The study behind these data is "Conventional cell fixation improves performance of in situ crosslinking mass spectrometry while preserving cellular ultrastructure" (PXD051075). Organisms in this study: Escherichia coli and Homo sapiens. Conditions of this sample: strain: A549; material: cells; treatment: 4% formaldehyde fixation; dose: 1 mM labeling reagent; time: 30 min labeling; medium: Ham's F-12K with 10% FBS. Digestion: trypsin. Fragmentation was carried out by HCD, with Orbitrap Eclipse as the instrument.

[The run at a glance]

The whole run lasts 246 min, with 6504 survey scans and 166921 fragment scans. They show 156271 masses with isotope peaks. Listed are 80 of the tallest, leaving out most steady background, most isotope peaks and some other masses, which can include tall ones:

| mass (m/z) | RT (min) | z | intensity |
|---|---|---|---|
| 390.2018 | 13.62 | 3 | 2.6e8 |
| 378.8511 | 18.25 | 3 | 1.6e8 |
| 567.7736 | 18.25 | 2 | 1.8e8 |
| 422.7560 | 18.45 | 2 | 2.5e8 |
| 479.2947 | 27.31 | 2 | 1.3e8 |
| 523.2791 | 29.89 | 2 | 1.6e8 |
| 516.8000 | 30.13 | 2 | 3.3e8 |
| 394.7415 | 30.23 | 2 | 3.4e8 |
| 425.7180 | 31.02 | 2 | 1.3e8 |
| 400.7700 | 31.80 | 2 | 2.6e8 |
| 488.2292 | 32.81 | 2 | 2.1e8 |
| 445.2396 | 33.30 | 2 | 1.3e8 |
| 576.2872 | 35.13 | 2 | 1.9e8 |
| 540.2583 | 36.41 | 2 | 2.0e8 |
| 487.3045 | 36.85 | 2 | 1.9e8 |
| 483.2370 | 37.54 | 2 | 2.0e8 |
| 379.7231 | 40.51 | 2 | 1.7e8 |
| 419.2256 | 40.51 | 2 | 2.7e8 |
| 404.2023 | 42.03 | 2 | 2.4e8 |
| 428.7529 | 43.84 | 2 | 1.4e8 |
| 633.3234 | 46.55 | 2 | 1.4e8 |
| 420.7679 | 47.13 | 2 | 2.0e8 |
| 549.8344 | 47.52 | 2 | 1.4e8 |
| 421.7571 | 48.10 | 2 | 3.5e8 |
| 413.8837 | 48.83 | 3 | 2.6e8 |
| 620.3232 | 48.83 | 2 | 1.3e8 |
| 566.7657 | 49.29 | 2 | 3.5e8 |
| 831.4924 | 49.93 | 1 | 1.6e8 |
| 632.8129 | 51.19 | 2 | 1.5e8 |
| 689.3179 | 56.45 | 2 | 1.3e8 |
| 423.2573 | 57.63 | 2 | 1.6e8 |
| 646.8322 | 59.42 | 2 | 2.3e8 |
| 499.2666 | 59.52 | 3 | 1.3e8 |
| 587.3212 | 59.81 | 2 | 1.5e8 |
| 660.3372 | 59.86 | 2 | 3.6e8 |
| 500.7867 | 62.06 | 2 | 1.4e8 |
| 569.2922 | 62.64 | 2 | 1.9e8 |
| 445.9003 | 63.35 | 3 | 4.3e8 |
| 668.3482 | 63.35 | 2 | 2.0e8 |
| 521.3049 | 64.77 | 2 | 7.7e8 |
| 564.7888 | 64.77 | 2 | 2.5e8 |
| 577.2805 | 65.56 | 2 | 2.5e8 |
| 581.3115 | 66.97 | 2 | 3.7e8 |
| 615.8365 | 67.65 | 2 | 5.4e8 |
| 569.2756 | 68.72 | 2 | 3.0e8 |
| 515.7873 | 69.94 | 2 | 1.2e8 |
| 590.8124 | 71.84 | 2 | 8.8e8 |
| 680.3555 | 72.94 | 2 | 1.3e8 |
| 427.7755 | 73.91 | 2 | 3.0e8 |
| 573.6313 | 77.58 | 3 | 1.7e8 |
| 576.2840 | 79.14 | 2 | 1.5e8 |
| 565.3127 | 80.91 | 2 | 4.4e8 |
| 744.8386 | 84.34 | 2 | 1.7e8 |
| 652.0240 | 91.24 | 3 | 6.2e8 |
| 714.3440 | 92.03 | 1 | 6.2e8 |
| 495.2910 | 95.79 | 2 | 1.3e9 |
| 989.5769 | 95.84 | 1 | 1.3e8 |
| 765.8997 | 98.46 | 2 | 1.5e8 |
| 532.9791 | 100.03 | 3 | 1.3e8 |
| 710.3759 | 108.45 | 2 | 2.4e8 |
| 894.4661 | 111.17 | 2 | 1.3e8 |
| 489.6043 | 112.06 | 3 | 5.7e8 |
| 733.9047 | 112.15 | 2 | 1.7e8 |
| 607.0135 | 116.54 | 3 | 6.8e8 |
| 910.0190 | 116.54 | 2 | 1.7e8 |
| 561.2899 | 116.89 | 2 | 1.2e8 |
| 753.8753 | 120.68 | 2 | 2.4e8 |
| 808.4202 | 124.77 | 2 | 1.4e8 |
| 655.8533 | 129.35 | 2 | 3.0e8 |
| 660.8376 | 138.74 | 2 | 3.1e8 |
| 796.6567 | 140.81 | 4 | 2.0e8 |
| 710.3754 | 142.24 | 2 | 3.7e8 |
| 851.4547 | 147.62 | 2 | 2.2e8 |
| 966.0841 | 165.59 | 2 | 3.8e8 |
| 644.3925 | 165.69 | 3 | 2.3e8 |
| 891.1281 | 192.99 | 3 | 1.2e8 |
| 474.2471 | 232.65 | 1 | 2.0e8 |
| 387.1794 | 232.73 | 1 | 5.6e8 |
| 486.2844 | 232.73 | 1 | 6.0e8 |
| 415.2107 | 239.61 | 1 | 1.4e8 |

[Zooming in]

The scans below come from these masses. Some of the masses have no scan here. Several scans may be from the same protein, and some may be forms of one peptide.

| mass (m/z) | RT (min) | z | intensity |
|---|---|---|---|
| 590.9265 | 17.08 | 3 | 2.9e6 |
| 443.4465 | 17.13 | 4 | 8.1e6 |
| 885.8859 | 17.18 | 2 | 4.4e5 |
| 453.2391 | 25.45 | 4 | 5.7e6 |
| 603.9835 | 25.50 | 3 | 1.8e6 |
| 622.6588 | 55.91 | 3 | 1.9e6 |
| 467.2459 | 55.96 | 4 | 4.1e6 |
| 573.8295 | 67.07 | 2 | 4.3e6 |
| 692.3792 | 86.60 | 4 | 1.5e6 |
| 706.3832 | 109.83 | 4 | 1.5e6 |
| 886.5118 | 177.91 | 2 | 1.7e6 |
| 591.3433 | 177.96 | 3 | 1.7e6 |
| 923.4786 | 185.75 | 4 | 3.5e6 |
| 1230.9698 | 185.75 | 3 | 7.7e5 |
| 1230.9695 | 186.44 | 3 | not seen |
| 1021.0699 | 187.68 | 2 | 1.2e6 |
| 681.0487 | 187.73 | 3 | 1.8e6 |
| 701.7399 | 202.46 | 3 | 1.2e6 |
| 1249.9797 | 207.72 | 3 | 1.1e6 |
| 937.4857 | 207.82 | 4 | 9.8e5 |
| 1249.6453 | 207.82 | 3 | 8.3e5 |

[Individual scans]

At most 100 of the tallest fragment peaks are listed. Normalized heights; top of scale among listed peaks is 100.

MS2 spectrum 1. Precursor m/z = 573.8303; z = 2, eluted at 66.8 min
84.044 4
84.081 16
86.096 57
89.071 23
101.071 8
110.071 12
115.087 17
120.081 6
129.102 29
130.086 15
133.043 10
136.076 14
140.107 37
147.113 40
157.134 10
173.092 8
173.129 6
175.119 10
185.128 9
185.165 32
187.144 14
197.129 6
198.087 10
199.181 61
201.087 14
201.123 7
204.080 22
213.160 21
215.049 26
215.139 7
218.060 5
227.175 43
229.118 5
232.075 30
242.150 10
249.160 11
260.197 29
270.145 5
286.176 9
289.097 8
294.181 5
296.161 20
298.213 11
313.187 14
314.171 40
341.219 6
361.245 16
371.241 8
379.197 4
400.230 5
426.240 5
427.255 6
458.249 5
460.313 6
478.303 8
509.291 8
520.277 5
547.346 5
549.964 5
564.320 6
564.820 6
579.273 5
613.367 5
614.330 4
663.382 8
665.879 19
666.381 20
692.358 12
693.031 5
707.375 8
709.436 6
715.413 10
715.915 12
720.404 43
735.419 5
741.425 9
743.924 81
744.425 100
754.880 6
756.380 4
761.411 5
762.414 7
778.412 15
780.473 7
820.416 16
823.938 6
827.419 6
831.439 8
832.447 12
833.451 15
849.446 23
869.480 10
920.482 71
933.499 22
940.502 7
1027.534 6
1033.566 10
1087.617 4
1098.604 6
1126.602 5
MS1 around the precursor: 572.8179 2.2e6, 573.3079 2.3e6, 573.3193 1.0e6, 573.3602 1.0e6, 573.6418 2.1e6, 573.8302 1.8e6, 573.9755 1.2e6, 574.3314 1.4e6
Sequence: ILAEGGGAK[+56.0262]FK (90%)
Source protein: Elongation factor Tu, mitochondrial (TUFM, P49411)
Labelled peaks:
147.113: y1 +K
294.181: y2 +F
478.303: y3 +K[+56.0262]
663.382: y6 +GGA
720.404: y7 +G
849.446: y8 +E
920.482: y9 +A
1033.566: y10 +L
227.175: b2 +IL
298.213: b3 +A
427.255: b4 +E
129.102: y1-H2O
130.086: y1-NH3
831.439: y8-H2O
199.181: a2
564.820: prec-H2O++
296.161: int. LAE-H2O
313.187: int. GAK[+56.0262]
314.171: int. LAE
84.044: E-H2O immonium
84.081: K-NH3 immonium
86.096: L/I immonium
120.081: F immonium

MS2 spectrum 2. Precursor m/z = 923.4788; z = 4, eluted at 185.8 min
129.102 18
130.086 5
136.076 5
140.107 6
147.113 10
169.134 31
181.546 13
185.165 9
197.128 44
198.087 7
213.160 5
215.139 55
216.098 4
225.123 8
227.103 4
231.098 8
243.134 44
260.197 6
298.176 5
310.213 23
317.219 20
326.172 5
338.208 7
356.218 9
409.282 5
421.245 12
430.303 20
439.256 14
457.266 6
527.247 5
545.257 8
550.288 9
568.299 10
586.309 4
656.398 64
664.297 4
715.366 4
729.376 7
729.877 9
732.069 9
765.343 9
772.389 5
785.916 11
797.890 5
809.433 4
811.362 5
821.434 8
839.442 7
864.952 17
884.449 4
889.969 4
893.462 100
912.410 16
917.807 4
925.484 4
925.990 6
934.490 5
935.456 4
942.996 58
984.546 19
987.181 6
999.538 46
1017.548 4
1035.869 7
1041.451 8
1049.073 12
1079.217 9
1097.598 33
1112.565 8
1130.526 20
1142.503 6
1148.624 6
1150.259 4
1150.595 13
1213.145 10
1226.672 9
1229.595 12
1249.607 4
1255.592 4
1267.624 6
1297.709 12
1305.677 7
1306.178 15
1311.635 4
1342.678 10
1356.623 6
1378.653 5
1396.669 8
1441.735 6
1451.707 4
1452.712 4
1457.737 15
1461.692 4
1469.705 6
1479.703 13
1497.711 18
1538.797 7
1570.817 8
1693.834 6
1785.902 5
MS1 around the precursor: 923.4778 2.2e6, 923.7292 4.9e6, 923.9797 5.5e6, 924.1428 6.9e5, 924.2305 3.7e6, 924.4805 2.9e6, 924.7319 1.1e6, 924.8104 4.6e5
Sequence: ELLTEFGYKGEETPVIVGSALC[+57.0215]ALEGRDPELGLK (99%)
Source protein: Elongation factor Tu, mitochondrial (TUFM, P49411)
Labelled peaks:
147.113: y1 +K
260.197: y2 +L
317.219: y3 +G
430.303: y4 +L
656.398: y6 +PE
984.546: y9 +GRD
1226.672: y11 +LE
1297.709: y12 +A
1457.737: y13 +C[+57.0215]
729.376: y13++
1570.817: y14 +L
785.916: y14++
821.434: y15++ +A
864.952: y16++ +S
1785.902: y17 +G
893.462: y17++
942.996: y18++ +V
999.538: y19++ +I
1049.073: y20++ +V
1097.598: y21++ +P
732.069: y21+++
1305.677: y25++
1035.869: y29+++
1112.565: y31+++ +TE
1150.259: y32+++ +L
243.134: b2 +EL
356.218: b3 +L
457.266: b4 +T
586.309: b5 +E
1267.624: b11
1396.669: b12 +E
1497.711: b13 +T
797.890: b14++ +P
1693.834: b15 +V
129.102: y1-H2O
130.086: y1-NH3
884.449: y17-H2O++
934.490: y18-NH3++
225.123: b2-H2O
338.208: b3-H2O
439.256: b4-H2O
568.299: b5-H2O
715.366: b6-H2O
772.389: b7-H2O
935.456: b8-H2O
1249.607: b11-H2O
1378.653: b12-H2O
1479.703: b13-H2O
215.139: a2
169.134: int. PV-CO
185.165: int. VI-CO
197.128: int. PV
198.087: int. GSA-H2O
213.160: int. VI
216.098: int. GSA
227.103: int. PE
231.098: int. TE
298.176: int. TPV
310.213: int. PVI
409.282: int. PVIV
136.076: Y immonium
729.877: y13++ M+1
1150.595: y32+++ M+1
1306.178: y25++ M+1

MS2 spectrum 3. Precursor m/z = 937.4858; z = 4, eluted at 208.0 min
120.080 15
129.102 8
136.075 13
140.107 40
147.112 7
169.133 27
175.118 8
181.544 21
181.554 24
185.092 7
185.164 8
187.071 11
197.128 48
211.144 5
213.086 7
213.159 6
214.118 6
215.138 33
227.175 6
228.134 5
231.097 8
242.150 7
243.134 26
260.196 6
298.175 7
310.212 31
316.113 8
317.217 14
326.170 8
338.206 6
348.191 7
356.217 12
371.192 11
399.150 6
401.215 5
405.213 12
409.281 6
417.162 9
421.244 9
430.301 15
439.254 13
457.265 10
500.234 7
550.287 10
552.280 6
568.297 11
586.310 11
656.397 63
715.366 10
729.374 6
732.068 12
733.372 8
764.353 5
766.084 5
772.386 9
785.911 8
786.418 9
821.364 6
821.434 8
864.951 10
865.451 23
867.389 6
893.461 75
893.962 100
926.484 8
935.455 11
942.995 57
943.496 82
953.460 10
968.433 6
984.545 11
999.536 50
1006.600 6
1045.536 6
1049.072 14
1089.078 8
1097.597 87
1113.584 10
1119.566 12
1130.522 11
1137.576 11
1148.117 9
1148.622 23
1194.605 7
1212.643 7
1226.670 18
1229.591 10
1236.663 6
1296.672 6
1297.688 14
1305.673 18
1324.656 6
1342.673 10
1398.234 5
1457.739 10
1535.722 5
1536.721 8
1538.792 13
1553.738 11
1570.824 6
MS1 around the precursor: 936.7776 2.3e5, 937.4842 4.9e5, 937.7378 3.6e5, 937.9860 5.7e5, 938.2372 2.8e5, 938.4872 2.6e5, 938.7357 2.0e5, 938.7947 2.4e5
Against scan 2, the neutral mass is about 56.03 Da heavier. Shared peaks include that scan's y16++, y17++, y18++, y19++, y20++, y21++, y21+++ and y25++. Shifted by that mass: scan 2's b13 to 1553.738.
Sequence: ELLTEFGYK[+56.0262]GEETPVIVGSALC[+57.0215]ALEGRDPELGLK (90%)
Source protein: Elongation factor Tu, mitochondrial (TUFM, P49411)
Labelled peaks:
147.112: y1 +K
260.196: y2 +L
317.217: y3 +G
430.301: y4 +L
656.397: y6 +PE
984.545: y9 +GRD
1113.584: y10 +E
1226.670: y11 +L
1457.739: y13 +C[+57.0215]A
729.374: y13++
1570.824: y14 +L
785.911: y14++
821.434: y15++ +A
864.951: y16++ +S
893.461: y17++ +G
942.995: y18++ +V
999.536: y19++ +I
1049.072: y20++ +V
1097.597: y21++ +P
732.068: y21+++
1148.117: y22++ +T
1212.643: y23++ +E
1305.673: y25++ +GE
243.134: b2 +EL
356.217: b3 +L
457.265: b4 +T
586.310: b5 +E
733.372: b6 +F
953.460: b8 +GY
1137.576: b9 +K[+56.0262]
1194.605: b10 +G
1553.738: b13 +EET
129.102: y1-H2O
1089.078: y21-NH3++
1296.672: y25-H2O++
338.206: b3-H2O
439.254: b4-H2O
568.297: b5-H2O
715.366: b6-H2O
772.386: b7-H2O
935.455: b8-H2O
1119.566: b9-H2O
1535.722: b13-H2O
1536.721: b13-NH3
215.138: a2
169.133: int. PV-CO
185.092: int. DP-CO
185.164: int. VI-CO
187.071: int. GE
197.128: int. PV
213.086: int. DP
213.159: int. VI
227.175: int. LL
231.097: int. TE
242.150: int. K[+56.0262]G
298.175: int. TPV
310.212: int. PVI
316.113: int. GEE
348.191: int. YK[+56.0262]
371.192: int. K[+56.0262]GE
405.213: int. GYK[+56.0262]
409.281: int. PVIV
417.162: int. GEET
500.234: int. K[+56.0262]GEE
552.280: int. FGYK[+56.0262]
120.080: F immonium
136.075: Y immonium
786.418: y14++ M+1
893.962: y17++ M+1
943.496: y18++ M+1
1148.622: y22++ M+1

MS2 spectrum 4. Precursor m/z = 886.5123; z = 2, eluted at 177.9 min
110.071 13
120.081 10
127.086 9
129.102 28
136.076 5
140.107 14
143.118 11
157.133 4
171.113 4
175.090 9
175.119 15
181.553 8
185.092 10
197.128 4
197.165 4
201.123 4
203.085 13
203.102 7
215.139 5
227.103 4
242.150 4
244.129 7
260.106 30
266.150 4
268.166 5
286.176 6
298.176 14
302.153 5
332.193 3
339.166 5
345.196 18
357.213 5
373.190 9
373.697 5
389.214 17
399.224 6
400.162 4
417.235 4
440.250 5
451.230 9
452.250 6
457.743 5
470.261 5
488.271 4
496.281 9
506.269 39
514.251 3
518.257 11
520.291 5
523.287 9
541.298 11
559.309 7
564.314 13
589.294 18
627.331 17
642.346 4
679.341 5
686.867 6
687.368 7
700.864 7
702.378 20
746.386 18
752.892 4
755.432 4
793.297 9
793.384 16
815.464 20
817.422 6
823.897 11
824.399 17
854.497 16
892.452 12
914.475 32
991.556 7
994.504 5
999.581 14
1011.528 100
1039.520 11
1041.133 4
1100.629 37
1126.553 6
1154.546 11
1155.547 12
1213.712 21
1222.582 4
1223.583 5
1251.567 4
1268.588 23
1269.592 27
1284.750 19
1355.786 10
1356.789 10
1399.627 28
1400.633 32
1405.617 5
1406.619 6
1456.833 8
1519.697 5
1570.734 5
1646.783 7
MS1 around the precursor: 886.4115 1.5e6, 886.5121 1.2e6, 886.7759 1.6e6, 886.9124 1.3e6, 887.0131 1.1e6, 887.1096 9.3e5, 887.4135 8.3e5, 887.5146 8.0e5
Sequence: TTLTAAITK[+56.0262]ILAEGGGAK (90%)
Source protein: Elongation factor Tu, mitochondrial (TUFM, P49411)
Labelled peaks:
332.193: y4
389.214: y5 +G
518.257: y6 +E
589.294: y7 +A
702.378: y8 +L
815.464: y9 +I
999.581: y10 +K[+56.0262]
1100.629: y11 +T
1213.712: y12 +I
1284.750: y13 +A
1355.786: y14 +A
1456.833: y15 +T
203.102: b2 +TT
417.235: b4 +LT
488.271: b5 +A
559.309: b6 +A
129.102: y1-H2O
201.123: y2-NH3
185.092: b2-H2O
298.176: b3-H2O
399.224: b4-H2O
470.261: b5-H2O
541.298: b6-H2O
755.432: b8-H2O
244.129: int. TAA
268.166: int. LTA-H2O
286.176: int. LTA
357.213: int. LTAA
1356.789: y14 M+1

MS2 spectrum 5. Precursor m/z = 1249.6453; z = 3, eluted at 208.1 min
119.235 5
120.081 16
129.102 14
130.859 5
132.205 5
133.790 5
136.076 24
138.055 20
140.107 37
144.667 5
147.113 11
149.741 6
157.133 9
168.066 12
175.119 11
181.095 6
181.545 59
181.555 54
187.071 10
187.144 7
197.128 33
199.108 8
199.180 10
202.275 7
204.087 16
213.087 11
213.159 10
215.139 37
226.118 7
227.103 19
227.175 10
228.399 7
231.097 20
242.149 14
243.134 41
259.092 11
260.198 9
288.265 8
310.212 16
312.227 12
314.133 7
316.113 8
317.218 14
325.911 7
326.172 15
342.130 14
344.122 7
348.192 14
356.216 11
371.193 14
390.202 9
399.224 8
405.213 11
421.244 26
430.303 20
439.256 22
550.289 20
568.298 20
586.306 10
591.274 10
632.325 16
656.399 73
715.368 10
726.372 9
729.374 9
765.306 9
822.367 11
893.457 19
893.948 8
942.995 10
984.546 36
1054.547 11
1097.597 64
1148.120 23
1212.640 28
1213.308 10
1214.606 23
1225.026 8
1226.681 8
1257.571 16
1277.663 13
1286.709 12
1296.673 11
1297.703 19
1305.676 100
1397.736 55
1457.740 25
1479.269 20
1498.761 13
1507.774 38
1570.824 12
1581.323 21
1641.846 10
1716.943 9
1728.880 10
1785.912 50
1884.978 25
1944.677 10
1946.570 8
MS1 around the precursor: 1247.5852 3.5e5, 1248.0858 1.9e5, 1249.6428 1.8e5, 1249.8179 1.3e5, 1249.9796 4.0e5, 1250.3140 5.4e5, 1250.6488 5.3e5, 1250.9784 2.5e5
The same neutral mass as scan 3, in a different charge state and at about the same time. Shared peaks include that scan's y13++, y14, y17++, y18++, y21++, y22++, y23++ and y25++.
Sequence: ELLTEFGYK[+56.0262]GEETPVIVGSALC[+57.0215]ALEGRDPELGLK (90%)
Source protein: Elongation factor Tu, mitochondrial (TUFM, P49411)
Labelled peaks:
147.113: y1 +K
260.198: y2 +L
317.218: y3 +G
430.303: y4 +L
656.399: y6 +PE
984.546: y9 +GRD
1226.681: y11 +LE
1297.703: y12 +A
1457.740: y13 +C[+57.0215]
729.374: y13++
1570.824: y14 +L
1641.846: y15 +A
1728.880: y16 +S
1785.912: y17 +G
893.457: y17++
1884.978: y18 +V
942.995: y18++
1097.597: y21++ +PVI
1148.120: y22++ +T
1212.640: y23++ +E
1305.676: y25++ +GE
1397.736: y26++ +K[+56.0262]
1479.269: y27++ +Y
1507.774: y28++ +G
1581.323: y29++ +F
243.134: b2 +EL
356.216: b3 +L
586.306: b5 +TE
129.102: y1-H2O
1296.673: y25-H2O++
1498.761: y28-H2O++
439.256: b4-H2O
568.298: b5-H2O
715.368: b6-H2O
215.139: a2
181.095: int. TP-H2O
187.071: int. GE
197.128: int. PV
199.108: int. TP
199.180: int. LL-CO
213.087: int. DP
213.159: int. VI
227.103: int. PE
227.175: int. LL
231.097: int. TE
242.149: int. K[+56.0262]G
259.092: int. EE
310.212: int. PVI
312.227: int. VIV
316.113: int. GEE
342.130: int. DPE
348.192: int. YK[+56.0262]
371.193: int. K[+56.0262]GE
405.213: int. GYK[+56.0262]
120.081: F immonium
136.076: Y immonium

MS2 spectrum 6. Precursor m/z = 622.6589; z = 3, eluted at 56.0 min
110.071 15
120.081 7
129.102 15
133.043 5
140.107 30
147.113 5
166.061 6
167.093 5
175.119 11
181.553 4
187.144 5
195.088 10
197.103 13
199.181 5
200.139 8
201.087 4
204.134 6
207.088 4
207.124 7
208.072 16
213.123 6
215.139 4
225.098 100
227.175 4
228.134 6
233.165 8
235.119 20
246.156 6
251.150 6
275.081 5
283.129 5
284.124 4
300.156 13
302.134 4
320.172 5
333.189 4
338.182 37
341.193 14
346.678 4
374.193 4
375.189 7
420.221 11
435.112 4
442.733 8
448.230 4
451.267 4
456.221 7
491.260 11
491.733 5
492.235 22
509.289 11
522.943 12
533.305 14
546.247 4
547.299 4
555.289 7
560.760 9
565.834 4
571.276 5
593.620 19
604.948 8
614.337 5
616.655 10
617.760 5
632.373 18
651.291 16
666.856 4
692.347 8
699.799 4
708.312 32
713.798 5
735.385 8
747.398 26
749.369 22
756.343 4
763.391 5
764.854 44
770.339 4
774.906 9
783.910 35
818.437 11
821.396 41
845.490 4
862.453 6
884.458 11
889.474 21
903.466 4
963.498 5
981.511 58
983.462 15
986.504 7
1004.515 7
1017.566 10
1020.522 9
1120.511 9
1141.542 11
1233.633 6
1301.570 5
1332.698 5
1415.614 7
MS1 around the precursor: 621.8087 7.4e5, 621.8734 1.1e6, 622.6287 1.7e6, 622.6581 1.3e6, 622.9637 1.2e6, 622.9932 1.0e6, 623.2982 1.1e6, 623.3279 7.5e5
Sequence: DK[+56.0262]PHVNVGTIGHVDHGK (90%)
Source protein: Elongation factor Tu, mitochondrial (TUFM, P49411)
Labelled peaks:
147.113: y1 +K
204.134: y2 +G
341.193: y3 +H
456.221: y4 +D
555.289: y5 +V
692.347: y6 +H
346.678: y6++
749.369: y7 +G
375.189: y7++
862.453: y8 +I
963.498: y9 +T
1020.522: y10 +G
1233.633: y12 +NV
1332.698: y13 +V
666.856: y13++
735.385: y14++ +H
783.910: y15++ +P
522.943: y15+++
300.156: b2 +DK[+56.0262]
374.193: b6++
903.466: b8 +VG
1004.515: b9 +T
763.391: b14++
129.102: y1-H2O
774.906: y15-H2O++
283.129: b2-NH3
986.504: b9-H2O
616.655: prec-H2O+++
448.230: int. PHVN
547.299: int. PHVNV
110.071: H immonium

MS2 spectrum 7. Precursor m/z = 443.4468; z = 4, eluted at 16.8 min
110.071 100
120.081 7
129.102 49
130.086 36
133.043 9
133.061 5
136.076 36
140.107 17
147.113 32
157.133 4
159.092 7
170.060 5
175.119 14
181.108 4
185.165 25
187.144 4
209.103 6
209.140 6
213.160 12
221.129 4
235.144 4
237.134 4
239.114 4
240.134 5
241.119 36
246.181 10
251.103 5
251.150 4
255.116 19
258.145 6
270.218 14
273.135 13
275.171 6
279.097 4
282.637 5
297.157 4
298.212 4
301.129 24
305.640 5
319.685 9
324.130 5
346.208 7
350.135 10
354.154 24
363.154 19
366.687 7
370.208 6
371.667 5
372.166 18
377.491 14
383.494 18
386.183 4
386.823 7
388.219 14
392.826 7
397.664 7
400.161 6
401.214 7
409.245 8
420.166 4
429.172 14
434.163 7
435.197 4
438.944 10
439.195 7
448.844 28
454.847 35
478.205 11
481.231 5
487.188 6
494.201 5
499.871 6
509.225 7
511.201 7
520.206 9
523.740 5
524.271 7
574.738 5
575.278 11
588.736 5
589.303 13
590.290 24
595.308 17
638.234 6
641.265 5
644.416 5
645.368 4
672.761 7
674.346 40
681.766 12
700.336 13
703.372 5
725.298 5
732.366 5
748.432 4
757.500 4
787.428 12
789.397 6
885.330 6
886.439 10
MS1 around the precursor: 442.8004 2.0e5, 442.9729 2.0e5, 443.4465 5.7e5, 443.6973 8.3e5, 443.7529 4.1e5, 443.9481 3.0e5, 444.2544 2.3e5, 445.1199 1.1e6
Sequence: HYAHTDC[+57.0215]PGHADYVK (99%)
Source protein: Elongation factor Tu, mitochondrial (TUFM, P49411)
Labelled peaks:
147.113: y1 +K
246.181: y2 +V
409.245: y3 +Y
524.271: y4 +D
595.308: y5 +A
732.366: y6 +H
366.687: y6++
886.439: y8 +PG
523.740: y9++ +C[+57.0215]
301.129: b2 +HY
372.166: b3 +A
509.225: b4 +H
255.116: b4++
305.640: b5++ +T
725.298: b6 +D
363.154: b6++
885.330: b7 +C[+57.0215]
520.206: b9++ +PG
588.736: b10++ +H
392.826: b10+++
681.766: b12++ +AD
454.847: b12+++
129.102: y1-H2O
130.086: y1-NH3
354.154: b3-H2O
434.163: b7-H2O++
511.201: b9-H2O++
672.761: b12-H2O++
273.135: a2
481.231: a4
438.944: prec-H2O++++
439.195: prec-NH3++++
181.108: int. AH-CO
209.103: int. AH
239.114: int. HT
251.103: int. DY-CO
279.097: int. DY
324.130: int. HAD
350.135: int. ADY
478.205: int. PGHAD
641.265: int. PGHADY
110.071: H immonium
133.043: C(cam) immonium
136.076: Y immonium
Probable co-eluting peptide: VLVNDAQK, 2+, precursor 443.75. Ions: b2 213.160, y2 275.171, y3 346.208, y5 575.278, y6 674.346, y7 787.428

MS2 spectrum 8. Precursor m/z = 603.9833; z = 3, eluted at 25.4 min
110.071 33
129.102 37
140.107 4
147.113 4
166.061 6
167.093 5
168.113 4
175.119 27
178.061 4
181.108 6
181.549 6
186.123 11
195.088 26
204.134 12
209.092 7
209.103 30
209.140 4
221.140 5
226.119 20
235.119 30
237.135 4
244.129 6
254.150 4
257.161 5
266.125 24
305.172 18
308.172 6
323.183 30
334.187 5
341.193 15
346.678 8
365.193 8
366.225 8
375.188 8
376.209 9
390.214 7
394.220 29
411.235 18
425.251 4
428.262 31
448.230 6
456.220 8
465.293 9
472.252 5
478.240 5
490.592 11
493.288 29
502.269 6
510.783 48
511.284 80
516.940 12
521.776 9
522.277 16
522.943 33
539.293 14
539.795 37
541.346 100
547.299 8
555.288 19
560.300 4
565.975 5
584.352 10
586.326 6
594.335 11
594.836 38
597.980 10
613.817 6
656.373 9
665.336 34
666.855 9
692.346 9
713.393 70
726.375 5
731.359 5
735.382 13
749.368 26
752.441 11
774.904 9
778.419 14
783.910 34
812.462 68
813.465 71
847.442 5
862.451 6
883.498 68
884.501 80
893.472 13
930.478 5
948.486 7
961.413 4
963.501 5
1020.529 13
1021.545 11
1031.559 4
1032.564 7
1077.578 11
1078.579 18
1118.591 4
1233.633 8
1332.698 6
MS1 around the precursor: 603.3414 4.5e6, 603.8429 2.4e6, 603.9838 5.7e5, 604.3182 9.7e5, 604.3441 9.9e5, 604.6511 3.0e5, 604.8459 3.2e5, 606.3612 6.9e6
Relative to scan 6, the neutral mass is about 56.03 Da lighter. Shared peaks include that scan's y8, y9, y10, y12, y13, y13++, y15++ and y15+++. Moved by the same mass, divided by the ion's charge: scan 6's b2 to 244.129, b8 to 847.442, b9 to 948.486, b14++ to 735.382.
Sequence: DKPHVNVGTIGHVDHGK (99%)
Source protein: Elongation factor Tu, mitochondrial (TUFM, P49411)
Labelled peaks:
147.113: y1 +K
204.134: y2 +G
341.193: y3 +H
456.220: y4 +D
555.288: y5 +V
692.346: y6 +H
346.678: y6++
749.368: y7 +G
375.188: y7++
862.451: y8 +I
963.501: y9 +T
1020.529: y10 +G
560.300: y11++ +V
1233.633: y12 +N
1332.698: y13 +V
666.855: y13++
490.592: y14+++ +H
783.910: y15++ +P
522.943: y15+++
244.129: b2 +DK
478.240: b4 +PH
847.442: b8
948.486: b9 +T
1118.591: b11 +IG
735.382: b14++ +HVD
129.102: y1-H2O
731.359: y7-H2O
774.904: y15-H2O++
226.119: b2-H2O
930.478: b9-H2O
726.375: b14-H2O++
597.980: prec-H2O+++
110.071: H immonium
Probable co-eluting peptide: KGHAVGDIPGVR, 2+, precursor 603.34. Ions: y1 175.119, b2 186.123, b3 323.183, b4 394.220, y4 428.262, b5 493.288, y5 541.346, y6 656.373, b7 665.336, y7 713.393, b8 778.419, y8 812.462, y9 883.498, b11 1031.559, y11 1077.578

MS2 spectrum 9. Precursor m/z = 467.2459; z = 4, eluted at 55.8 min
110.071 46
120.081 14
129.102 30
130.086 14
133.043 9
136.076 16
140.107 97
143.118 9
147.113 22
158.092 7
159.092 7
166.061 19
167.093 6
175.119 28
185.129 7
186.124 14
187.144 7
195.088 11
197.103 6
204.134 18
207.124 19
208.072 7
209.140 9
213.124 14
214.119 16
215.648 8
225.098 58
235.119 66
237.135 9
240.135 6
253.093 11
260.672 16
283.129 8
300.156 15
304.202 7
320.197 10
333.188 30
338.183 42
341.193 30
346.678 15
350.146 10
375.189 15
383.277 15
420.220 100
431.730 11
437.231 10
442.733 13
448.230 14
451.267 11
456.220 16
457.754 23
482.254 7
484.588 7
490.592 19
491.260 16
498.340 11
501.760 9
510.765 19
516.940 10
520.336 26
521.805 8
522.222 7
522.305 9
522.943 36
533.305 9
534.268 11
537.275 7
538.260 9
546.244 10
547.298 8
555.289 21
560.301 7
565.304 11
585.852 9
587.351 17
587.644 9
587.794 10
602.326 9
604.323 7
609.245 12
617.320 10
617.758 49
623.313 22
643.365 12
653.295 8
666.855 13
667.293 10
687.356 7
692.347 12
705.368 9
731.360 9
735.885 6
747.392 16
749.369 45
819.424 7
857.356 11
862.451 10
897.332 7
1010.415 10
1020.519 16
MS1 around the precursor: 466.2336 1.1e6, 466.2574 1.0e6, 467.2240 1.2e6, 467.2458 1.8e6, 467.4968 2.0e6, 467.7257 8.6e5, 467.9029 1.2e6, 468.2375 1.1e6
Same neutral mass as scan 6, in a different charge state and at about the same time. The peaks in common include that scan's y6, y6++, y7, y7++, y8, y10, y13++ and y15+++.
Sequence: DK[+56.0262]PHVNVGTIGHVDHGK (90%)
Source protein: Elongation factor Tu, mitochondrial (TUFM, P49411)
Labelled peaks:
147.113: y1 +K
204.134: y2 +G
341.193: y3 +H
456.220: y4 +D
555.289: y5 +V
692.347: y6 +H
346.678: y6++
749.369: y7 +G
375.189: y7++
862.451: y8 +I
431.730: y8++
482.254: y9++ +T
1020.519: y10 +G
510.765: y10++
560.301: y11++ +V
617.320: y12++ +N
666.855: y13++ +V
490.592: y14+++ +H
522.943: y15+++ +P
300.156: b2 +DK[+56.0262]
534.268: b4 +PH
129.102: y1-H2O
130.086: y1-NH3
186.124: y2-H2O
537.275: y5-H2O
538.260: y5-NH3
731.360: y7-H2O
501.760: y10-H2O++
283.129: b2-NH3
448.230: int. PHVN
547.298: int. PHVNV
604.323: int. PHVNVG
110.071: H immonium

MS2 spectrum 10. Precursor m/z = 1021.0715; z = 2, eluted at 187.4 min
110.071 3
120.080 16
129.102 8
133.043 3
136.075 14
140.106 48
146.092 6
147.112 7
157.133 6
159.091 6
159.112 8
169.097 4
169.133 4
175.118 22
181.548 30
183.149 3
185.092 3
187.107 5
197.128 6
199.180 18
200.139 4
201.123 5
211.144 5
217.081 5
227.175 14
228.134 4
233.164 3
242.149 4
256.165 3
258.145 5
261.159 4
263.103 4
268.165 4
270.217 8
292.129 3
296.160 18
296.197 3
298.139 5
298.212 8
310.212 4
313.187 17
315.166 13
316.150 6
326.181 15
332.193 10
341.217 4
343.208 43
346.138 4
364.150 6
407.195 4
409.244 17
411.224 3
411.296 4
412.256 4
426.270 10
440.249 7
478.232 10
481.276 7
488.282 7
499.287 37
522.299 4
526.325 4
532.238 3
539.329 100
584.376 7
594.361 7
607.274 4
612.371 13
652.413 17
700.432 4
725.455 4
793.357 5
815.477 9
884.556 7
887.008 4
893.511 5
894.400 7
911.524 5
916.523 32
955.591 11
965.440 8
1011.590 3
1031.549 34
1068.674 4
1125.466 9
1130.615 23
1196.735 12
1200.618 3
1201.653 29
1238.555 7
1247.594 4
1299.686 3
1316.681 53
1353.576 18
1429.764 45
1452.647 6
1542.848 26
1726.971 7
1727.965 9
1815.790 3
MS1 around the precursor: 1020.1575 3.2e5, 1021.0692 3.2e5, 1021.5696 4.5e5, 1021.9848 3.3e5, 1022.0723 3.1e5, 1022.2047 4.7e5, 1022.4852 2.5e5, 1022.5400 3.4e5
Sequence: SVQK[+56.0262]LLDAVDTYIPVPAR (90%)
Source protein: Elongation factor Tu, mitochondrial (TUFM, P49411)
Labelled peaks:
175.118: y1 +R
343.208: y3 +PA
539.329: y5 +PV
652.413: y6 +I
815.477: y7 +Y
916.523: y8 +T
1031.549: y9 +D
1130.615: y10 +V
1201.653: y11 +A
1316.681: y12 +D
1429.764: y13 +L
1542.848: y14 +L
1726.971: y15 +K[+56.0262]
187.107: b2 +SV
315.166: b3 +Q
499.287: b4 +K[+56.0262]
612.371: b5 +L
725.455: b6 +L
911.524: b8 +DA
326.181: y3-NH3
522.299: y5-NH3
169.097: b2-H2O
298.139: b3-NH3
481.276: b4-H2O
594.361: b5-H2O
893.511: b8-H2O
159.112: a2
584.376: a5
169.133: int. PV-CO
183.149: int. IP-CO
197.128: int. PV
199.180: int. LL-CO
200.139: int. VQ-CO
211.144: int. IP
217.081: int. DT
227.175: int. LL
228.134: int. VQ
268.165: int. VPA
270.217: int. K[+56.0262]L-CO
298.212: int. K[+56.0262]L
310.212: int. IPV
313.187: int. QK[+56.0262]
316.150: int. VDT
411.296: int. K[+56.0262]LL
412.256: int. VQK[+56.0262]
426.270: int. QK[+56.0262]L
526.325: int. K[+56.0262]LLD
136.075: Y immonium
1727.965: y15 M+1

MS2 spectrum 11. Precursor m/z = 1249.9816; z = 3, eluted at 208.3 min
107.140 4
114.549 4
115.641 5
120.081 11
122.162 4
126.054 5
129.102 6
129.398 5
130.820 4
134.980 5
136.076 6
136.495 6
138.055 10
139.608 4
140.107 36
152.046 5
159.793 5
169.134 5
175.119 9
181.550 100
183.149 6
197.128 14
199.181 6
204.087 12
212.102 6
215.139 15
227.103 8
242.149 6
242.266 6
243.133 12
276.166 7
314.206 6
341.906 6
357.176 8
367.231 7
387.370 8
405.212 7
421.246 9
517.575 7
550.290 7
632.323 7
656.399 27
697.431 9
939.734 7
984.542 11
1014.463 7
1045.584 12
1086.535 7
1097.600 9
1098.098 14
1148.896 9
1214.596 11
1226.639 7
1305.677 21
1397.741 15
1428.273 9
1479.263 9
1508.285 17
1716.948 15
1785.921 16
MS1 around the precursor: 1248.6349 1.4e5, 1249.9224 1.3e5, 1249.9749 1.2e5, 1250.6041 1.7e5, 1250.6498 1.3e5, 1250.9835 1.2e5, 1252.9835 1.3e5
Sequence: ELLTEFGYK[+56.0262]GEETPVIVGSALC[+57.0215]ALEGRDPELGLK as its M+1 isotope (40%)
Source protein: Elongation factor Tu, mitochondrial (TUFM, P49411), if the peptide is right
Labelled peaks:
656.399: y6
984.542: y9 +GRD
1785.921: y17
1097.600: y21++
1305.677: y25++
1397.741: y26++ +K[+56.0262]
1479.263: y27++ +Y
243.133: b2 +EL
129.102: y1-H2O
215.139: a2
405.212: int. GYK[+56.0262]
120.081: F immonium
136.076: Y immonium
1098.098: y21++ M+1

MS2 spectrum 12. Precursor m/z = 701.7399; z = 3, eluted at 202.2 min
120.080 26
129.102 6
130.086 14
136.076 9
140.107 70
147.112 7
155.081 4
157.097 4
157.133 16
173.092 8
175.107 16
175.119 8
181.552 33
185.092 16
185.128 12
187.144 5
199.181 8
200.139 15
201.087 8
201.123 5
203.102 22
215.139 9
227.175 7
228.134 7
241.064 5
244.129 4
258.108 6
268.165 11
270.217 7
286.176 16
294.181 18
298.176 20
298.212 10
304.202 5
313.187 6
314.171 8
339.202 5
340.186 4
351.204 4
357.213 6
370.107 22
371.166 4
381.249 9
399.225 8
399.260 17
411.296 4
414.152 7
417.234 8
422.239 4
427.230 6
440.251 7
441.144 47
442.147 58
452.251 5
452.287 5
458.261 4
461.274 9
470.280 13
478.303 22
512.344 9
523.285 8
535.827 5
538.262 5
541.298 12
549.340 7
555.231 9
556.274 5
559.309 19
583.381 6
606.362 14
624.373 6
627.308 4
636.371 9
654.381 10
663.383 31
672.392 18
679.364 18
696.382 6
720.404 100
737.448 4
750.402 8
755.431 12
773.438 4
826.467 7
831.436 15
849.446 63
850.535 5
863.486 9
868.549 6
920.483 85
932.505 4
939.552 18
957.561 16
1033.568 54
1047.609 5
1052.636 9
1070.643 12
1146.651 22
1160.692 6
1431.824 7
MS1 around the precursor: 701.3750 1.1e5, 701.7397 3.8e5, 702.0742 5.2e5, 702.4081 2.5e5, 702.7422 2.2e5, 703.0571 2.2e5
Against scan 4, this peptide measures about 331.19 Da heavier. The peaks in common include that scan's b2, b4 and b6. Shifted by that mass: that scan's y4 to 663.383 (y6 here), y5 to 720.404 (y7 here), y6 to 849.446 (y8 here), y7 to 920.483 (y9 here), y8 to 1033.568 (y10 here).
Sequence: TTLTAAITK[+56.0262]ILAEGGGAK[+56.0262]FK (90%)
Source protein: Elongation factor Tu, mitochondrial (TUFM, P49411)
Labelled peaks:
147.112: y1 +K
294.181: y2 +F
478.303: y3 +K[+56.0262]
549.340: y4 +A
606.362: y5 +G
663.383: y6 +G
720.404: y7 +G
849.446: y8 +E
920.483: y9 +A
1033.568: y10 +L
1146.651: y11 +I
1431.824: y13 +TK[+56.0262]
203.102: b2 +TT
417.234: b4 +LT
559.309: b6 +AA
672.392: b7 +I
773.438: b8 +T
957.561: b9 +K[+56.0262]
1070.643: b10 +I
535.827: b10++
129.102: y1-H2O
130.086: y1-NH3
461.274: y3-NH3
831.436: y8-H2O
185.092: b2-H2O
298.176: b3-H2O
399.225: b4-H2O
541.298: b6-H2O
654.381: b7-H2O
755.431: b8-H2O
939.552: b9-H2O
470.280: b9-H2O++
1052.636: b10-H2O
175.107: a2
155.081: int. TA-H2O
157.133: int. AI-CO
173.092: int. TA
185.128: int. AI
187.144: int. TL-CO
199.181: int. IL-CO
201.087: int. AE
215.139: int. TL
227.175: int. IL
244.129: int. TAA
258.108: int. AEG
268.165: int. TK[+56.0262]-H2O
270.217: int. K[+56.0262]I-CO
286.176: int. TK[+56.0262]
298.212: int. K[+56.0262]I
313.187: int. GAK[+56.0262]
314.171: int. LAE
357.213: int. LTAA
381.249: int. ITK[+56.0262]-H2O
399.260: int. ITK[+56.0262]
411.296: int. K[+56.0262]IL
512.344: int. ITK[+56.0262]I
120.080: F immonium

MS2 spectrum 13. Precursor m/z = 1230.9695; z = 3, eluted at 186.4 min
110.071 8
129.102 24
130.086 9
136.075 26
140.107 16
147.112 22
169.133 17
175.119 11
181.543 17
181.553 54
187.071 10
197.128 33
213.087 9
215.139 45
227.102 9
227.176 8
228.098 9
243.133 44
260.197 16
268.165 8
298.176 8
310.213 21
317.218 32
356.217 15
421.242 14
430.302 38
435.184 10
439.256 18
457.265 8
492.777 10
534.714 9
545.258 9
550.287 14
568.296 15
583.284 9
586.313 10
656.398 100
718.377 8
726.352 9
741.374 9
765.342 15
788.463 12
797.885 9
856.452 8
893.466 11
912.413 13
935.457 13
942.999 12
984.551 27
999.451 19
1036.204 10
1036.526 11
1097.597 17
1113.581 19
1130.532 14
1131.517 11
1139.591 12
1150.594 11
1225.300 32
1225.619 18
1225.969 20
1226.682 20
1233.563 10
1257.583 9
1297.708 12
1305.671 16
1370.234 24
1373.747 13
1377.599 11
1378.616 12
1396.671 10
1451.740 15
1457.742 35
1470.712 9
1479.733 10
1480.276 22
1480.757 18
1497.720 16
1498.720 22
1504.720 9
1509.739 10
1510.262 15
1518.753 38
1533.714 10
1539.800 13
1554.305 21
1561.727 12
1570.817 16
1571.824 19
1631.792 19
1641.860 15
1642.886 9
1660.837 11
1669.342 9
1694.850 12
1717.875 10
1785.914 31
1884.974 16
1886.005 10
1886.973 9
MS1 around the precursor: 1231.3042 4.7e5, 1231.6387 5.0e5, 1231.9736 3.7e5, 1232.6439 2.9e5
The same neutral mass as scan 2, in a different charge state. Recurring here: that scan's y12, y13, y14, y17, y17++, y18++, y21++ and y25++.
Sequence: ELLTEFGYKGEETPVIVGSALC[+57.0215]ALEGRDPELGLK (99%)
Source protein: Elongation factor Tu, mitochondrial (TUFM, P49411)
Labelled peaks:
147.112: y1 +K
260.197: y2 +L
317.218: y3 +G
430.302: y4 +L
656.398: y6 +PE
984.551: y9 +GRD
492.777: y9++
1113.581: y10 +E
1226.682: y11 +L
1297.708: y12 +A
1457.742: y13 +C[+57.0215]
1570.817: y14 +L
1641.860: y15 +A
1785.914: y17 +GS
893.466: y17++
1884.974: y18 +V
942.999: y18++
1097.597: y21++ +PVI
1305.671: y25++
243.133: b2 +EL
356.217: b3 +L
457.265: b4 +T
586.313: b5 +E
1396.671: b12
1497.720: b13 +T
797.885: b14++ +P
129.102: y1-H2O
130.086: y1-NH3
856.452: y16-NH3++
1139.591: y22-NH3++
439.256: b4-H2O
568.296: b5-H2O
935.457: b8-H2O
1451.740: b27-H2O++
1509.739: b28-NH3++
215.139: a2
1225.300: prec-NH3+++
169.133: int. PV-CO
187.071: int. GE
197.128: int. PV
213.087: int. DP
227.102: int. PE
227.176: int. LL
298.176: int. TPV
310.213: int. PVI
435.184: int. TEFG
136.075: Y immonium
1498.720: b13 M+1
1571.824: y14 M+1

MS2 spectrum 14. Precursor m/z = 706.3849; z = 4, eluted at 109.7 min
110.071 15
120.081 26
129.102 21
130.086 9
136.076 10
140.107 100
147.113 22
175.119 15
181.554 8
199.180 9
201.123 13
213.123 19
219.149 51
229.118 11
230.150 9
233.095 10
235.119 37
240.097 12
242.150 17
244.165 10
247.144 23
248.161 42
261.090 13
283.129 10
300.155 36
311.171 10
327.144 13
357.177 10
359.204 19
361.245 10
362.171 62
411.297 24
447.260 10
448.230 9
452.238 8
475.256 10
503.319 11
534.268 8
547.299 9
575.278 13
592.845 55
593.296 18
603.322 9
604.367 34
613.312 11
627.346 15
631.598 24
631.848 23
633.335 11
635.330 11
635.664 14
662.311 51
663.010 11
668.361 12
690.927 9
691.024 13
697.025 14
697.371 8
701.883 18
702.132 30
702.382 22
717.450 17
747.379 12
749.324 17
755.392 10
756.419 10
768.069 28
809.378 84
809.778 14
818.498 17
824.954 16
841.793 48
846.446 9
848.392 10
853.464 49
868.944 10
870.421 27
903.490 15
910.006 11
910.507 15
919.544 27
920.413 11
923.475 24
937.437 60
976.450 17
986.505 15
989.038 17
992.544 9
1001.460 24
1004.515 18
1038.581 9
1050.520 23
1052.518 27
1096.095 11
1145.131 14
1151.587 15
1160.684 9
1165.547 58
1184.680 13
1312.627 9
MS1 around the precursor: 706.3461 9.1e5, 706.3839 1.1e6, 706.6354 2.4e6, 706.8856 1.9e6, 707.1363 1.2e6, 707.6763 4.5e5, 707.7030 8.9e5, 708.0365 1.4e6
Relative to scan 6, the neutral mass is about 956.56 Da heavier. Shared peaks include scan 6's b2, b9 and y1. Shifted by that mass, divided by the ion's charge: that scan's y2 to 1160.684 (y11 here), y6++ to 824.954 (y15++ here), y7++ to 853.464 (y16++ here), y13++ to 1145.131 (y22++ here), y15+++ to 841.793 (y24+++ here).
Sequence: DK[+56.0262]PHVNVGTIGHVDHGK[+56.0262]TTLTAAITK (90%)
Source protein: Elongation factor Tu, mitochondrial (TUFM, P49411)
Labelled peaks:
147.113: y1 +K
248.161: y2 +T
361.245: y3 +I
503.319: y5 +AA
604.367: y6 +T
717.450: y7 +L
818.498: y8 +T
919.544: y9 +T
1160.684: y11 +GK[+56.0262]
756.419: y14++ +VDH
824.954: y15++ +H
853.464: y16++ +G
910.006: y17++ +I
989.038: y19++ +GT
1038.581: y20++ +V
1145.131: y22++ +VN
841.793: y24+++ +PH
631.598: y24++++
300.155: b2 +DK[+56.0262]
534.268: b4 +PH
633.335: b5 +V
747.379: b6 +N
846.446: b7 +V
452.238: b8++ +G
1004.515: b9 +T
635.330: b17+++
129.102: y1-H2O
130.086: y1-NH3
230.150: y2-H2O
283.129: b2-NH3
986.505: b9-H2O
697.371: b13-NH3++
701.883: prec-H2O++++
702.132: prec-NH3++++
448.230: int. PHVN
547.299: int. PHVNV
110.071: H immonium
631.848: y24++++ M+1
635.664: b17+++ M+1
702.382: prec-NH3++++ M+1
910.507: y17++ M+1

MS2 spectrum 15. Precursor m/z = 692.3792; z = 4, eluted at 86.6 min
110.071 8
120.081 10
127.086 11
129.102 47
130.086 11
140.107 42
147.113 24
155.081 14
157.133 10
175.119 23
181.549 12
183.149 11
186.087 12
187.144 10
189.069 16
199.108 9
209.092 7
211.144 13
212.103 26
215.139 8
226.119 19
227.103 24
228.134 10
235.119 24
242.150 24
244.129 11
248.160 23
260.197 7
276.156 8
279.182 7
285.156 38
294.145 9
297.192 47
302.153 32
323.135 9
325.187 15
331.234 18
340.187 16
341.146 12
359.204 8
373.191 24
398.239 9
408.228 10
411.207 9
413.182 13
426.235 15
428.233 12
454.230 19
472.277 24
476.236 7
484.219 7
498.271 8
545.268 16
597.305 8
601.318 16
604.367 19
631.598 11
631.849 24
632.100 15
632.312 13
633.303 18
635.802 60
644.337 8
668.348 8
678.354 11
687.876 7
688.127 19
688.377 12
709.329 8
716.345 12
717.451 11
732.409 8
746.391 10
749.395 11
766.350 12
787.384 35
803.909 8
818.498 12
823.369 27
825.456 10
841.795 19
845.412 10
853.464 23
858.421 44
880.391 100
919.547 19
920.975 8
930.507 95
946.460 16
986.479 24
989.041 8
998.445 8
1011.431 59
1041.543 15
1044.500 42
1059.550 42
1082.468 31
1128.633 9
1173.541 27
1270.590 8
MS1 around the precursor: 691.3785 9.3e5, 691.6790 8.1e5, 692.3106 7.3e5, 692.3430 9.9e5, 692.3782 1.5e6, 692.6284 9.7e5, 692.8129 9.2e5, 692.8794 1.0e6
Sequence: DKPHVNVGTIGHVDHGK[+56.0262]TTLTAAITK (35%)
Source protein: Elongation factor Tu, mitochondrial (TUFM, P49411), if the peptide is right
Labelled peaks:
147.113: y1 +K
248.160: y2 +T
604.367: y6
717.451: y7 +L
818.498: y8 +T
919.547: y9 +T
853.464: y16++
989.041: y19++ +GTI
841.795: y24+++
631.598: y24++++
244.129: b2 +DK
803.909: b15++
129.102: y1-H2O
130.086: y1-NH3
226.119: b2-H2O
227.103: b2-NH3
687.876: prec-H2O++++
688.127: prec-NH3++++
110.071: H immonium
631.849: y24++++ M+1
632.100: y24++++ M+2
688.377: prec-NH3++++ M+1

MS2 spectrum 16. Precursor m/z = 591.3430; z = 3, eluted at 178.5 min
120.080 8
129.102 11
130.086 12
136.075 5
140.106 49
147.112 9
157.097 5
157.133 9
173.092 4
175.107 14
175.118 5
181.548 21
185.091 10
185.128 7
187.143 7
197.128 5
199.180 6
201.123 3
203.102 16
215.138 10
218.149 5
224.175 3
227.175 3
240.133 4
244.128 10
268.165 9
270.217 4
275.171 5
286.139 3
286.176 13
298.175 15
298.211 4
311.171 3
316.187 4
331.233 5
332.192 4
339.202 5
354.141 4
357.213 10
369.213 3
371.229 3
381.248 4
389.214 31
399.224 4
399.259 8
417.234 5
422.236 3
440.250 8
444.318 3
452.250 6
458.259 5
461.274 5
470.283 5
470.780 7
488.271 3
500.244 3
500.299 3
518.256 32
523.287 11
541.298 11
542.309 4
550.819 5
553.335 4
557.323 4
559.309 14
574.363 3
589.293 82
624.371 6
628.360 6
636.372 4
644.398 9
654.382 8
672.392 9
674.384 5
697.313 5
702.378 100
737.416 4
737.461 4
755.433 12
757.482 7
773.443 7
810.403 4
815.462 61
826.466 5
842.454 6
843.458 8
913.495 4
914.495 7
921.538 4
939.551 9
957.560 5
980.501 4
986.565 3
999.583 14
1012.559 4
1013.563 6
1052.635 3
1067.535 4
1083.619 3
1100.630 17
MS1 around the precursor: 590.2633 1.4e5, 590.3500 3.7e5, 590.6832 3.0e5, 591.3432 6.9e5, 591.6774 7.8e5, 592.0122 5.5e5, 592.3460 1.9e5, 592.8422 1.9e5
The same neutral mass as scan 4, in a different charge state. Recurring here: scan 4's y4, y5, y6, y7, y8, y9, y10 and y11.
Sequence: TTLTAAITK[+56.0262]ILAEGGGAK (90%)
Source protein: Elongation factor Tu, mitochondrial (TUFM, P49411)
Labelled peaks:
147.112: y1 +K
218.149: y2 +A
275.171: y3 +G
332.192: y4 +G
389.214: y5 +G
518.256: y6 +E
589.293: y7 +A
702.378: y8 +L
815.462: y9 +I
999.583: y10 +K[+56.0262]
500.299: y10++
1100.630: y11 +T
550.819: y11++
203.102: b2 +TT
316.187: b3 +L
417.234: b4 +T
488.271: b5 +A
559.309: b6 +A
672.392: b7 +I
773.443: b8 +T
957.560: b9 +K[+56.0262]
129.102: y1-H2O
130.086: y1-NH3
201.123: y2-NH3
500.244: y6-H2O
542.309: y11-NH3++
185.091: b2-H2O
298.175: b3-H2O
399.224: b4-H2O
541.298: b6-H2O
654.382: b7-H2O
755.433: b8-H2O
939.551: b9-H2O
470.283: b9-H2O++
1052.635: b10-H2O
175.107: a2
644.398: a7
157.133: int. AI-CO
173.092: int. TA
185.128: int. AI
187.143: int. TL-CO
197.128: int. TL-H2O
199.180: int. IL-CO
215.138: int. TL
227.175: int. IL
244.128: int. TAA
268.165: int. TK[+56.0262]-H2O
270.217: int. K[+56.0262]I-CO
286.176: int. TK[+56.0262]
298.211: int. K[+56.0262]I
357.213: int. LTAA
381.248: int. ITK[+56.0262]-H2O
399.259: int. ITK[+56.0262]

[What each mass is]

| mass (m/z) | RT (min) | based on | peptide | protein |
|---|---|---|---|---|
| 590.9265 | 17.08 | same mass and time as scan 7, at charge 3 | HYAHTDC[+57.0215]PGHADYVK | TUFM |
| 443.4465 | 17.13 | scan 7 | HYAHTDC[+57.0215]PGHADYVK | TUFM |
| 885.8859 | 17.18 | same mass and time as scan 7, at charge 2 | HYAHTDC[+57.0215]PGHADYVK | TUFM |
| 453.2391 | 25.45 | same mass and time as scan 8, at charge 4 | DKPHVNVGTIGHVDHGK | TUFM |
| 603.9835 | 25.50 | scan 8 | DKPHVNVGTIGHVDHGK | TUFM |
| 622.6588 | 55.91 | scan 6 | DK[+56.0262]PHVNVGTIGHVDHGK | TUFM |
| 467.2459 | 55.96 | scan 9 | DK[+56.0262]PHVNVGTIGHVDHGK | TUFM |
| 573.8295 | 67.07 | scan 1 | ILAEGGGAK[+56.0262]FK | TUFM |
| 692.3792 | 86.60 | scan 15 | DKPHVNVGTIGHVDHGK[+56.0262]TTLTAAITK (only a guess) | TUFM, if the peptide is right |
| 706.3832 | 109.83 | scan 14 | DK[+56.0262]PHVNVGTIGHVDHGK[+56.0262]TTLTAAITK | TUFM |
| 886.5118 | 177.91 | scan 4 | TTLTAAITK[+56.0262]ILAEGGGAK | TUFM |
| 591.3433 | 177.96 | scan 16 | TTLTAAITK[+56.0262]ILAEGGGAK | TUFM |
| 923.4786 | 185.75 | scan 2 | ELLTEFGYKGEETPVIVGSALC[+57.0215]ALEGRDPELGLK | TUFM |
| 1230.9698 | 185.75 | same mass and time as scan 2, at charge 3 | ELLTEFGYKGEETPVIVGSALC[+57.0215]ALEGRDPELGLK | TUFM |
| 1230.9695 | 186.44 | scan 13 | ELLTEFGYKGEETPVIVGSALC[+57.0215]ALEGRDPELGLK | TUFM |
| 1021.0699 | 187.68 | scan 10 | SVQK[+56.0262]LLDAVDTYIPVPAR | TUFM |
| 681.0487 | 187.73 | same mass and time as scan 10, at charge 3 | SVQK[+56.0262]LLDAVDTYIPVPAR | TUFM |
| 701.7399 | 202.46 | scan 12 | TTLTAAITK[+56.0262]ILAEGGGAK[+56.0262]FK | TUFM |
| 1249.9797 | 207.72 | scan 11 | ELLTEFGYK[+56.0262]GEETPVIVGSALC[+57.0215]ALEGRDPELGLK as its M+1 isotope (only a guess) | TUFM, if the peptide is right |
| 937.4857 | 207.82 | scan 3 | ELLTEFGYK[+56.0262]GEETPVIVGSALC[+57.0215]ALEGRDPELGLK | TUFM |
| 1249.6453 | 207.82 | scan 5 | ELLTEFGYK[+56.0262]GEETPVIVGSALC[+57.0215]ALEGRDPELGLK | TUFM |

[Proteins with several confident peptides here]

- Scans 1, 2, 3, 4, 5, 6, 7, 8, 9, 10, 12, 13, 14 and 16: 8 peptides of Elongation factor Tu, mitochondrial (TUFM, P49411). These scans cover residues 57-93, 124-138 and 204-255 of its 455 residues. Scans 11 and 15 may belong here too.